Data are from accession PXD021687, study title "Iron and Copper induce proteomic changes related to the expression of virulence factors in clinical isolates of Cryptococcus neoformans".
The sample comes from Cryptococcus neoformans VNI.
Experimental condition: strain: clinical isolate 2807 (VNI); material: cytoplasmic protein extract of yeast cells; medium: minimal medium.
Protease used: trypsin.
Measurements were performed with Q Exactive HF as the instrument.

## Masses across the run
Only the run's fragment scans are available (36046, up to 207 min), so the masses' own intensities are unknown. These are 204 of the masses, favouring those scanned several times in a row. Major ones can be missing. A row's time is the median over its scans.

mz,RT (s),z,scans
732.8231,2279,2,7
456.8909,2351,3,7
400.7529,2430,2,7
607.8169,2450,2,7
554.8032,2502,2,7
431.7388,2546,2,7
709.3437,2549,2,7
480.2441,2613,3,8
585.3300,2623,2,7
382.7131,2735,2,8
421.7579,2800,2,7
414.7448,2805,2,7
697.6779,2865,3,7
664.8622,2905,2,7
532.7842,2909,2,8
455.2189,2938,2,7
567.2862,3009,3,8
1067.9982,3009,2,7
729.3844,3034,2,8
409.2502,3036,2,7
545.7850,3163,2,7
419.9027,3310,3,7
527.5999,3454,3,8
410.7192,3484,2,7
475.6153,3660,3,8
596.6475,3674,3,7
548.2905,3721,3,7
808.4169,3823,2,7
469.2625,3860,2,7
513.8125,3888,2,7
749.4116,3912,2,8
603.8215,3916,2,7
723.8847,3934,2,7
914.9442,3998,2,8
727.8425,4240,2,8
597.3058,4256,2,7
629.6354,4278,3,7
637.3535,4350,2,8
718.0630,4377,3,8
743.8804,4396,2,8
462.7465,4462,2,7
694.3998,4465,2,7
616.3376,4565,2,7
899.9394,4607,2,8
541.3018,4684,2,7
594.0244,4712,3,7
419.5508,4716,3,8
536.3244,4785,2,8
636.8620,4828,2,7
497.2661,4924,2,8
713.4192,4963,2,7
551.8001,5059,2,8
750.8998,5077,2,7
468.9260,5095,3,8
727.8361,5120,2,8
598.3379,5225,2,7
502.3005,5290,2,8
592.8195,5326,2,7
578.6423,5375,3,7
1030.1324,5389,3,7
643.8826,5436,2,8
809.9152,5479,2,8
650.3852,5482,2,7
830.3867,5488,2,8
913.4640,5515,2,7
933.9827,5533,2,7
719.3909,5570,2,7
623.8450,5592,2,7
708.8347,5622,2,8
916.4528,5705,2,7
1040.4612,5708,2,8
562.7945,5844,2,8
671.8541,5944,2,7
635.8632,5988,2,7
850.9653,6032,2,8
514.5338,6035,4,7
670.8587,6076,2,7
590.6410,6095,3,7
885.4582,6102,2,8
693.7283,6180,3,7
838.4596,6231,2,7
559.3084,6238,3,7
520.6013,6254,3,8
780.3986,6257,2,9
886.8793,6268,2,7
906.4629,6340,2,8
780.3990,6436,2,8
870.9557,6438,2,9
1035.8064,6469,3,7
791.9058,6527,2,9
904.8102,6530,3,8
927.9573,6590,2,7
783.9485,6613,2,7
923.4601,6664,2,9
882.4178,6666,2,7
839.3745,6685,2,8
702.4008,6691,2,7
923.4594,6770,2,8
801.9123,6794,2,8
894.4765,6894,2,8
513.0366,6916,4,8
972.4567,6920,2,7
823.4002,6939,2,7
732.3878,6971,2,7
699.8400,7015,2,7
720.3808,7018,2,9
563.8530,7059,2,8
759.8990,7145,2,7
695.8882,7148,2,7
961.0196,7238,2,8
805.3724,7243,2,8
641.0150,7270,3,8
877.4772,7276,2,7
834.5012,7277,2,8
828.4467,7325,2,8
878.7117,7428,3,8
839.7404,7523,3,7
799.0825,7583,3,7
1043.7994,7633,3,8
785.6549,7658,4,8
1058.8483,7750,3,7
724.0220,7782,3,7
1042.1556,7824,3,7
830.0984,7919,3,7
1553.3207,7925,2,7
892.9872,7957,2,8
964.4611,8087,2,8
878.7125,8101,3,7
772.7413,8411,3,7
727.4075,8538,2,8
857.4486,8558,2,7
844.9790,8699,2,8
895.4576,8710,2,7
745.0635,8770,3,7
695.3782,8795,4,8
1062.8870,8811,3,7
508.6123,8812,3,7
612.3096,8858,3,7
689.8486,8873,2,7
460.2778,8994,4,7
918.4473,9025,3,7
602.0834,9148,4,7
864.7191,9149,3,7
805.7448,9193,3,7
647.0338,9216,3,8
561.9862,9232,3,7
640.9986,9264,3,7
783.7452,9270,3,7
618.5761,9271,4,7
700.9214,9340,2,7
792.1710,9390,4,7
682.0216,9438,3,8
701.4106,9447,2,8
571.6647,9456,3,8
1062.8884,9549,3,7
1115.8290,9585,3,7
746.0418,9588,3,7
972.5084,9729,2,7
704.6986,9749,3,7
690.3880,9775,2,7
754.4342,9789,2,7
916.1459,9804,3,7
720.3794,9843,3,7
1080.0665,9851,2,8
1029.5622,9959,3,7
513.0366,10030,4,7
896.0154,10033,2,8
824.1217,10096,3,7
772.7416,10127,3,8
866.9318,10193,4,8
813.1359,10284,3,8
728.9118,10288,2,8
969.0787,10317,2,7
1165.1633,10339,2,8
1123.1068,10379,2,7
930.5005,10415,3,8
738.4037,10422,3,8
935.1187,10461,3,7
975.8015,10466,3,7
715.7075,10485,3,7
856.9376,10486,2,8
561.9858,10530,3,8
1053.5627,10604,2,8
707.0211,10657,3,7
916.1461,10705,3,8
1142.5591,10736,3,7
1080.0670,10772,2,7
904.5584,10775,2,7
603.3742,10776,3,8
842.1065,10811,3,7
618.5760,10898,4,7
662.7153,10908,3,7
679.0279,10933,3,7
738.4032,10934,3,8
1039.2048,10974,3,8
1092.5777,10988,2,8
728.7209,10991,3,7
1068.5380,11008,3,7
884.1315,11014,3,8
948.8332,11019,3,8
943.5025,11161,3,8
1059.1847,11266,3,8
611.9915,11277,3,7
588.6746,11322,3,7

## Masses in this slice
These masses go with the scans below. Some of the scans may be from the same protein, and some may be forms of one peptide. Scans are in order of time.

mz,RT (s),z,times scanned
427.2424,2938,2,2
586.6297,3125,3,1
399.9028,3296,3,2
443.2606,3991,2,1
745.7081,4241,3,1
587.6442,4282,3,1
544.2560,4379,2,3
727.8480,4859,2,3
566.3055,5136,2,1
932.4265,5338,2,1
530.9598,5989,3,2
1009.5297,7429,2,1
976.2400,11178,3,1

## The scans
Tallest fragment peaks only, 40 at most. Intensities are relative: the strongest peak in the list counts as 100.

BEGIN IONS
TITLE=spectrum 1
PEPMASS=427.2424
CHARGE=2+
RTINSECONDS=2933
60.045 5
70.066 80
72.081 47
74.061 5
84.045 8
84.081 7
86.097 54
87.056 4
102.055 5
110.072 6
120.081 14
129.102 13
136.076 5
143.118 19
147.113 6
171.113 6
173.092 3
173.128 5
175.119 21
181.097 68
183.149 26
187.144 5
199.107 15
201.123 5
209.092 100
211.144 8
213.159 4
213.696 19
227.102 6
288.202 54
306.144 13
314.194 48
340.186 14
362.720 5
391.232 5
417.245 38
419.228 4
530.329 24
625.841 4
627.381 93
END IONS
Likeliest peptide: EPPLEIR
Posterior probability: 0.99
Annotation: 70.066 imm P | 84.045 imm E-H2O | 86.097 imm L/I | 102.055 a1 | 175.119 y1 | 183.149 int. PL-CO | 199.107 a2 | 209.092 b2-H2O | 211.144 int. PL | 227.102 b2 | 288.202 y2 | 306.144 b3-H2O | 314.194 y5^2 | 340.186 int. PLE | 362.720 y6^2 | 417.245 y3 | 419.228 b4-H2O | 530.329 y4 | 627.381 y5

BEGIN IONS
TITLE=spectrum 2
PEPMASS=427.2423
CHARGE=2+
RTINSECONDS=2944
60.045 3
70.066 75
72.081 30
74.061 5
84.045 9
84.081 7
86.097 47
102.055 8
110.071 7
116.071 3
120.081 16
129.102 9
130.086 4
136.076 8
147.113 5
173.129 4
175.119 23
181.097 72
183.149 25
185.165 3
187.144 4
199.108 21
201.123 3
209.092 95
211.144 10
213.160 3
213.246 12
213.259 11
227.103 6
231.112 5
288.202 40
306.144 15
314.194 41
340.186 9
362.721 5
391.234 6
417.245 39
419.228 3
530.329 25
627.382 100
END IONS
Same precursor as scan 1 and at about the same time. The peaks in common include scan 1's b2, y1, y2, y3, y4, y5, y5^2 and y6^2.
Likeliest peptide: EPPLEIR
Posterior probability: 0.99
Annotation: 70.066 imm P | 84.045 imm E-H2O | 86.097 imm L/I | 102.055 a1 | 175.119 y1 | 183.149 int. PL-CO | 199.108 a2 | 209.092 b2-H2O | 211.144 int. PL | 227.103 b2 | 288.202 y2 | 306.144 b3-H2O | 314.194 y5^2 | 340.186 int. PLE | 362.721 y6^2 | 417.245 y3 | 419.228 b4-H2O | 530.329 y4 | 627.382 y5

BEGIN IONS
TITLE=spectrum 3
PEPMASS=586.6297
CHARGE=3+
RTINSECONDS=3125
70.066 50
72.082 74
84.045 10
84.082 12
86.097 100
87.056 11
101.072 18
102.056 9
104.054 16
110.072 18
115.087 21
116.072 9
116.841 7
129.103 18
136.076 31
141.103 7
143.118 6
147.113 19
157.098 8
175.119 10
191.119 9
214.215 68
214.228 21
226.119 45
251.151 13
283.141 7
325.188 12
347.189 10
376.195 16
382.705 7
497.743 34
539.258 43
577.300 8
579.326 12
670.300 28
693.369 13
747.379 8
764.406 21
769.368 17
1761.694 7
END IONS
Likeliest peptide: LHSLQNAPQVMYSNR
Posterior probability: 0.99
Annotation: 70.066 imm P | 72.082 imm V | 84.045 imm Q-NH3 | 86.097 imm L/I | 87.056 imm N | 101.072 imm Q | 104.054 imm M | 110.072 imm H | 136.076 imm Y | 175.119 y1 | 226.119 int. PQ | 251.151 b2 | 283.141 int. NAP | 325.188 int. PQV | 347.189 b6^2 | 376.195 y3 | 382.705 b7^2 | 497.743 y8^2 | 539.258 y4 | 579.326 b5 | 670.300 y5 | 693.369 b6 | 747.379 b7-NH3 | 764.406 b7 | 769.368 y6

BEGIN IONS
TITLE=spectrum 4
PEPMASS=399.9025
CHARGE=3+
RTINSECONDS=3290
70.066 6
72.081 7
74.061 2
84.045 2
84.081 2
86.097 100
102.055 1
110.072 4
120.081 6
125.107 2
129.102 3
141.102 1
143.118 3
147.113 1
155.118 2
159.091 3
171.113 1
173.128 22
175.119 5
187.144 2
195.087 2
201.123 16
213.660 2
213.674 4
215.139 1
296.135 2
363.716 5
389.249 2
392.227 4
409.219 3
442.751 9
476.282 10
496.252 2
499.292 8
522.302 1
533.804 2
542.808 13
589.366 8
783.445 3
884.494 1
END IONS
Likeliest peptide: LSLTGHISTIR
Posterior probability: 0.99
Annotation: 74.061 imm T | 86.097 imm L/I | 110.072 imm H | 173.128 a2 | 175.119 y1 | 187.144 int. LT-CO | 195.087 int. GH | 201.123 b2 | 215.139 int. LT | 296.135 int. TGH | 363.716 y6^2 | 389.249 y3 | 392.227 y7^2 | 409.219 int. LTGH | 442.751 y8^2 | 476.282 y4 | 499.292 y9^2 | 533.804 y10-H2O^2 | 542.808 y10^2 | 589.366 y5 | 783.445 y7 | 884.494 y8

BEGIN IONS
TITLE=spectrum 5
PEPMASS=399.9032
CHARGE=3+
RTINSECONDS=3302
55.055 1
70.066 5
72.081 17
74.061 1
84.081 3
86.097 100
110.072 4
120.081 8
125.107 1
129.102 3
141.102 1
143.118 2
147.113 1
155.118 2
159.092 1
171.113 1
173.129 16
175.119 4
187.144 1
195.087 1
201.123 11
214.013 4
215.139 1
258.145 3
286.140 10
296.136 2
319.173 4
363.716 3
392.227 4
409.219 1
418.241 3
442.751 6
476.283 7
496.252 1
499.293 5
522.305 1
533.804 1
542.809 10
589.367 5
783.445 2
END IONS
Same precursor as scan 4 and at about the same time. Shared peaks include that scan's y4, y5, y6^2, y7, y7^2, y8^2, y9^2 and y10^2.
Likeliest peptide: LSLTGHISTIR
Posterior probability: 0.99
Annotation: 74.061 imm T | 86.097 imm L/I | 110.072 imm H | 173.129 a2 | 175.119 y1 | 187.144 int. LT-CO | 195.087 int. GH | 201.123 b2 | 215.139 int. LT | 296.136 int. TGH | 363.716 y6^2 | 392.227 y7^2 | 409.219 int. LTGH | 442.751 y8^2 | 476.283 y4 | 499.293 y9^2 | 533.804 y10-H2O^2 | 542.809 y10^2 | 589.367 y5 | 783.445 y7

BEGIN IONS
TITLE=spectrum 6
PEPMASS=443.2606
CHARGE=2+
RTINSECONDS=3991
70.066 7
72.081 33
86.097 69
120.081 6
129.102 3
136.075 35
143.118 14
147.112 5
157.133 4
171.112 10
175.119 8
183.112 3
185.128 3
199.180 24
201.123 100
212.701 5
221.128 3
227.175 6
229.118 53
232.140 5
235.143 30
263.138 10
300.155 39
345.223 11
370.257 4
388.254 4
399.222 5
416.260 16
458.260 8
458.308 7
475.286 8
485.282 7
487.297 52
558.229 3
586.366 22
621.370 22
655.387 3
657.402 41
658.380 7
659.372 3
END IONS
Likeliest peptide: DIAVAALGR
Posterior probability: 0.99
Annotation: 72.081 imm V | 86.097 imm L/I | 143.118 int. AV-CO | 157.133 int. IA-CO | 171.112 int. AV | 175.119 y1 | 185.128 int. IA | 201.123 a2 | 229.118 b2 | 232.140 y2 | 300.155 b3 | 345.223 y3 | 399.222 b4 | 416.260 y4 | 487.297 y5 | 586.366 y6 | 657.402 y7

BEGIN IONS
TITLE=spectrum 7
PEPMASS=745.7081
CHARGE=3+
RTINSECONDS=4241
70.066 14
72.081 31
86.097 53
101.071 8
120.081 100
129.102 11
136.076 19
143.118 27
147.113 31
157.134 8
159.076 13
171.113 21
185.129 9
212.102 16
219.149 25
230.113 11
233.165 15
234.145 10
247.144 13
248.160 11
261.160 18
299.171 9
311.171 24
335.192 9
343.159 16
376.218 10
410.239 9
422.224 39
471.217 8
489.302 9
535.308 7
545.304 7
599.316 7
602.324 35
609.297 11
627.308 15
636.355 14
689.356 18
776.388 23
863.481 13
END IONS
Likeliest peptide: ALAIHPTEYSFASASSGGNNIK
Posterior probability: 0.90
Annotation: 70.066 imm P | 86.097 imm L/I | 120.081 imm F | 129.102 y1-H2O | 136.076 imm Y | 147.113 y1 | 157.134 a2 | 159.076 int. AS | 185.129 b2 | 212.102 int. ASA-H2O | 230.113 int. ASA | 545.304 y5 | 602.324 y6 | 689.356 y7 | 776.388 y8

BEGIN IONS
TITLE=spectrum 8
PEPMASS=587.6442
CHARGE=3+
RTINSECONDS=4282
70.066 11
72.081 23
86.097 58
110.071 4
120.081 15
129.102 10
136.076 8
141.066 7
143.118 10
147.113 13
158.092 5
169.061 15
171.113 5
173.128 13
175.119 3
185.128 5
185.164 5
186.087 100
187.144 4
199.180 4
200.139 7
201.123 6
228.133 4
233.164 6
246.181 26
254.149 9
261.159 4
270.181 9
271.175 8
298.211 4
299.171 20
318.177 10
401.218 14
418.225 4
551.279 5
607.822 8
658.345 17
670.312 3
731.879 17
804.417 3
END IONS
Likeliest peptide: ANIFTLTGHTSTVGDVK
Posterior probability: 0.99
Annotation: 72.081 imm V | 86.097 imm L/I | 110.071 imm H | 120.081 imm F | 129.102 y1-H2O | 147.113 y1 | 158.092 a2 | 169.061 b2-NH3 | 173.128 int. TV-CO | 186.087 b2 | 200.139 int. NI-CO | 201.123 int. TV | 228.133 int. NI | 233.164 int. IF-CO | 246.181 y2 | 261.159 int. IF | 271.175 a3 | 299.171 b3 | 418.225 y4 | 551.279 y11^2 | 607.822 y12^2 | 658.345 y13^2 | 731.879 y14^2

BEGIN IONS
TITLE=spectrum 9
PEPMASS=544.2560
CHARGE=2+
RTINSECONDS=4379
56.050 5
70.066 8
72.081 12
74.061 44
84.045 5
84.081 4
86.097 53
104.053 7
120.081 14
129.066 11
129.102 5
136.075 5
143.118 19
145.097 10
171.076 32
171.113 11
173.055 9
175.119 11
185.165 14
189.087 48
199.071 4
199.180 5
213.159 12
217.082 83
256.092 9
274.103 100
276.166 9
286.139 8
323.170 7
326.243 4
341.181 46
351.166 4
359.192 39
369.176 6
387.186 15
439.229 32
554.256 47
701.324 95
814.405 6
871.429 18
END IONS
Likeliest peptide: TDGLFDYTR
Posterior probability: 0.99
Annotation: 74.061 a1 | 86.097 imm L/I | 120.081 imm F | 136.075 imm Y | 143.118 int. GL-CO | 171.113 int. GL | 173.055 int. DG | 175.119 y1 | 189.087 a2 | 199.071 b2-H2O | 217.082 b2 | 256.092 b3-H2O | 274.103 b3 | 276.166 y2 | 286.139 int. DGL | 351.166 y5^2 | 359.192 a4 | 369.176 b4-H2O | 387.186 b4 | 439.229 y3 | 554.256 y4 | 701.324 y5 | 814.405 y6 | 871.429 y7

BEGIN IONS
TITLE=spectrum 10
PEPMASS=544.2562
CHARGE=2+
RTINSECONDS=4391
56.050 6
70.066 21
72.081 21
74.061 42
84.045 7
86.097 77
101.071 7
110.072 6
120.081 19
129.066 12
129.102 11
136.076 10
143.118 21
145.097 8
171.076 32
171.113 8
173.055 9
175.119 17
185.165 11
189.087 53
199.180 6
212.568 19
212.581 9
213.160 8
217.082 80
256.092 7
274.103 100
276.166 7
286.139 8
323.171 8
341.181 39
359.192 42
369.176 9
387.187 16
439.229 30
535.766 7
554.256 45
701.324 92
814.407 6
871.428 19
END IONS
Same precursor as scan 9 and at about the same time. Recurring here: scan 9's b4, y1, y2, y3, y4, y5, y6 and y7.
Likeliest peptide: TDGLFDYTR
Posterior probability: 0.99
Annotation: 74.061 a1 | 86.097 imm L/I | 120.081 imm F | 136.076 imm Y | 143.118 int. GL-CO | 171.113 int. GL | 173.055 int. DG | 175.119 y1 | 189.087 a2 | 217.082 b2 | 256.092 b3-H2O | 274.103 b3 | 276.166 y2 | 286.139 int. DGL | 359.192 a4 | 369.176 b4-H2O | 387.187 b4 | 439.229 y3 | 554.256 y4 | 701.324 y5 | 814.407 y6 | 871.428 y7

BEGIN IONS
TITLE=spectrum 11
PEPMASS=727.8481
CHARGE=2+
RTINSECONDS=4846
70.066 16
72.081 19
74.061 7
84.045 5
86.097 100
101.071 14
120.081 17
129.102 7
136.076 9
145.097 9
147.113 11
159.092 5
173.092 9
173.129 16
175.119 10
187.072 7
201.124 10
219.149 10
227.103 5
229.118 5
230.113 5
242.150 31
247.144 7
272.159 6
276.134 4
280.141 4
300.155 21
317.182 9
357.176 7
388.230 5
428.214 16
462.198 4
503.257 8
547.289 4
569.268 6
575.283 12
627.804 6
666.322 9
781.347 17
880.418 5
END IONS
Likeliest peptide: ADIQFVDYDNVR
Posterior probability: 0.99
Annotation: 72.081 imm V | 84.045 imm Q-NH3 | 86.097 imm L/I | 101.071 imm Q | 120.081 imm F | 136.076 imm Y | 175.119 y1 | 187.072 b2 | 201.124 int. DI-CO | 219.149 int. FV-CO | 229.118 int. DI | 242.150 int. IQ | 247.144 int. FV | 272.159 a3 | 276.134 int. QF | 300.155 b3 | 357.176 int. DIQ | 388.230 y3 | 428.214 b4 | 503.257 y4 | 547.289 a5 | 569.268 y9-H2O^2 | 575.283 b5 | 666.322 y5 | 781.347 y6 | 880.418 y7

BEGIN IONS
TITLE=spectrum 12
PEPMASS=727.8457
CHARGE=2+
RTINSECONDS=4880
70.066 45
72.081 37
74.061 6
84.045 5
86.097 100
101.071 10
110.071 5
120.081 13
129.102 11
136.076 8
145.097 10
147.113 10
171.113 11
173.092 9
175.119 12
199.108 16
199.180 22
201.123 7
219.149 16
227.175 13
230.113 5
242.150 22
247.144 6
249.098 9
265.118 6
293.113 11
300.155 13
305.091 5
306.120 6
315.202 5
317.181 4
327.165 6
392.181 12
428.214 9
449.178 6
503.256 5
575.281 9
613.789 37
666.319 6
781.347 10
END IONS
Same precursor as scan 11. Recurring here: scan 11's b3, b4, b5, y1, y4, y5 and y6.
Likeliest peptide: ADIQFVDYDNVR
Posterior probability: 0.90
Annotation: 72.081 imm V | 84.045 imm Q-NH3 | 86.097 imm L/I | 101.071 imm Q | 120.081 imm F | 136.076 imm Y | 175.119 y1 | 300.155 b3 | 428.214 b4 | 503.256 y4 | 575.281 b5 | 666.319 y5 | 781.347 y6

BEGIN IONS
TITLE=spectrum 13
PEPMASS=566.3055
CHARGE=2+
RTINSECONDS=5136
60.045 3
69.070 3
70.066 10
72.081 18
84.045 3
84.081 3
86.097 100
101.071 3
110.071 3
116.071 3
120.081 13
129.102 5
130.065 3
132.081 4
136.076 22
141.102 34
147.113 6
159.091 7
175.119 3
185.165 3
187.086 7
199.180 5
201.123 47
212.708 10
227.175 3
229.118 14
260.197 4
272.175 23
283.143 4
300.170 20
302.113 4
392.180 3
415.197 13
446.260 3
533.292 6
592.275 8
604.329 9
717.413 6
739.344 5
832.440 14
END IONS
Likeliest peptide: IWDLASGELK
Posterior probability: 0.99
Annotation: 60.045 imm S | 84.045 imm E-H2O | 84.081 imm K-NH3 | 86.097 imm L/I | 129.102 y1-H2O | 147.113 y1 | 159.091 imm W | 201.123 int. DL-CO | 229.118 int. DL | 260.197 y2 | 272.175 a2 | 300.170 b2 | 302.113 int. WD | 415.197 b3 | 446.260 y4 | 533.292 y5 | 604.329 y6 | 717.413 y7 | 832.440 y8

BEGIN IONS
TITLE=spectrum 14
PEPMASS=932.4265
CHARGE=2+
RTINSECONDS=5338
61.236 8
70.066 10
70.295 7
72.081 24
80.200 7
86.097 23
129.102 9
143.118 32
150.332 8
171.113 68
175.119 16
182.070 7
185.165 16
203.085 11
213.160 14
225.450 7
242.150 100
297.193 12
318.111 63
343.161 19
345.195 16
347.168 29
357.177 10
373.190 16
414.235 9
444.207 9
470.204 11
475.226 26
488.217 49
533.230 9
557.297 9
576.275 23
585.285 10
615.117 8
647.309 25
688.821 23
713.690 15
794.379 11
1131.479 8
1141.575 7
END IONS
Likeliest peptide: AVAMDPGNQWFATGAGDR
Posterior probability: 0.99
Annotation: 70.066 imm P | 72.081 imm V | 143.118 a2 | 171.113 b2 | 175.119 y1 | 203.085 int. AM | 242.150 b3 | 318.111 int. AMD | 345.195 a4 | 347.168 y3 | 373.190 b4 | 470.204 b5-H2O | 475.226 y5 | 488.217 b5 | 576.275 y6 | 647.309 y7 | 688.821 y13^2 | 794.379 y8

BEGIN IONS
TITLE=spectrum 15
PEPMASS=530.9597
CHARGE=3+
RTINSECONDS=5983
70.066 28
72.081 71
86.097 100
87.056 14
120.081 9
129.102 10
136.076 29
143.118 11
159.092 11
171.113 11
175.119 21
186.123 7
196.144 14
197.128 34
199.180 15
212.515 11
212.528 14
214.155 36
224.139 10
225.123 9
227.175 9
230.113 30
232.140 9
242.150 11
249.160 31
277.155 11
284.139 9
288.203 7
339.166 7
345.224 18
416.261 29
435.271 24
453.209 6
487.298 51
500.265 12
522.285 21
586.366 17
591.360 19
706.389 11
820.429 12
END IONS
Against scan 6, the neutral mass is about 705.35 Da heavier. Shared peaks include scan 6's y1, y2, y3, y4, y5 and y6.
Likeliest peptide: YLWDKDIAVAALGR
Posterior probability: 0.99
Annotation: 72.081 imm V | 86.097 imm L/I | 136.076 imm Y | 143.118 int. AV-CO | 159.092 imm W | 171.113 int. AV | 175.119 y1 | 232.140 y2 | 242.150 int. AVA | 249.160 a2 | 277.155 b2 | 345.224 y3 | 416.261 y4 | 487.298 y5 | 586.366 y6

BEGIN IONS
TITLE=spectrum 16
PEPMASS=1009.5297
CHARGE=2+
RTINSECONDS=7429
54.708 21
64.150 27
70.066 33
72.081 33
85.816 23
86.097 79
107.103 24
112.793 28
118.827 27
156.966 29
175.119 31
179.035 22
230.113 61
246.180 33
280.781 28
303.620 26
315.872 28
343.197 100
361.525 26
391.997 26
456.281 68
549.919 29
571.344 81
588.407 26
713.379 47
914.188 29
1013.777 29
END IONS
Likeliest peptide: TQLLLSM(ox)GIQC(cam)WPDLVK
Posterior probability: 0.70
Annotation: 70.066 imm P | 72.081 imm V | 86.097 imm L/I | 230.113 b2 | 246.180 y2 | 343.197 b3 | 456.281 b4 | 571.344 y5

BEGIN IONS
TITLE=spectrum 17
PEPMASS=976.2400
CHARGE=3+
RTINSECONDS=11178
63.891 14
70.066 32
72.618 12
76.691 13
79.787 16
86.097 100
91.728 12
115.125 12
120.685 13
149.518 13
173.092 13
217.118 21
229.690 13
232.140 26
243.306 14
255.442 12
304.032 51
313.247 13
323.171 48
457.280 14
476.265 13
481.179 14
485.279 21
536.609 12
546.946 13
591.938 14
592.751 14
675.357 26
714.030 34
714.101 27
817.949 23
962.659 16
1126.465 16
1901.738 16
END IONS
Likeliest peptide: LLATVLQMPVIIPPQPSAAVVLGAAMLGR
Posterior probability: 0.60
Annotation: 70.066 imm P | 86.097 imm L/I | 232.140 y2 | 323.171 int. PPQ | 476.265 y4 | 485.279 y10-NH3^2 | 675.357 y7 | 817.949 y17^2

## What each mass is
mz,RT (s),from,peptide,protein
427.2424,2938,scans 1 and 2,EPPLEIR,Arp2/3 complex 34 kDa subunit (J9VSX9)
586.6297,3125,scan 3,LHSLQNAPQVMYSNR,Arp2/3 complex 34 kDa subunit (J9VSX9)
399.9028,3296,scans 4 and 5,LSLTGHISTIR,Pre-mRNA-splicing factor PRP46 (J9VPV6)
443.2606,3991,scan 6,DIAVAALGR,mitochondrial processing peptidase (J9VYC1)
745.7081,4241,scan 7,ALAIHPTEYSFASASSGGNNIK,Pre-mRNA-splicing factor PRP46 (J9VPV6)
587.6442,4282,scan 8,ANIFTLTGHTSTVGDVK,Pre-mRNA-splicing factor PRP46 (J9VPV6)
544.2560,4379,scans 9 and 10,TDGLFDYTR,mitochondrial processing peptidase (J9VYC1)
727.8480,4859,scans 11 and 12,ADIQFVDYDNVR,Arp2/3 complex 34 kDa subunit (J9VSX9)
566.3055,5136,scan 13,IWDLASGELK,Pre-mRNA-splicing factor PRP46 (J9VPV6)
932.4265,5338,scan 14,AVAMDPGNQWFATGAGDR,Pre-mRNA-splicing factor PRP46 (J9VPV6)
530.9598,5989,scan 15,YLWDKDIAVAALGR,mitochondrial processing peptidase (J9VYC1)
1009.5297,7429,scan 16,TQLLLSM(ox)GIQC(cam)WPDLVK (uncertain),"Arp2/3 complex 34 kDa subunit (J9VSX9), if the peptide is right"
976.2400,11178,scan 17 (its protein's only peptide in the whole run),LLATVLQMPVIIPPQPSAAVVLGAAMLGR (uncertain),"Ribitol kinase (J9VY77), if the peptide is right (rests on one peptide)"

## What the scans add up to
- Scans 1, 2, 3, 11 and 12: 3 peptides of Arp2/3 complex 34 kDa subunit (CNAG_02094, J9VSX9). These scans cover residues 25-36 and 208-229 of its 320 residues. Scan 16 may belong here too.
- Scans 4, 5, 7, 8, 13 and 14: 5 peptides of Pre-mRNA-splicing factor PRP46 (CNAG_03271, J9VPV6). These scans cover residues 187-204, 208-228, 299-315 and 355-376 of its 473 residues.
- Scans 6, 9, 10 and 15: 3 peptides of mitochondrial processing peptidase (CNAG_03507, J9VYC1). These scans cover residues 411-433 of its 443 residues.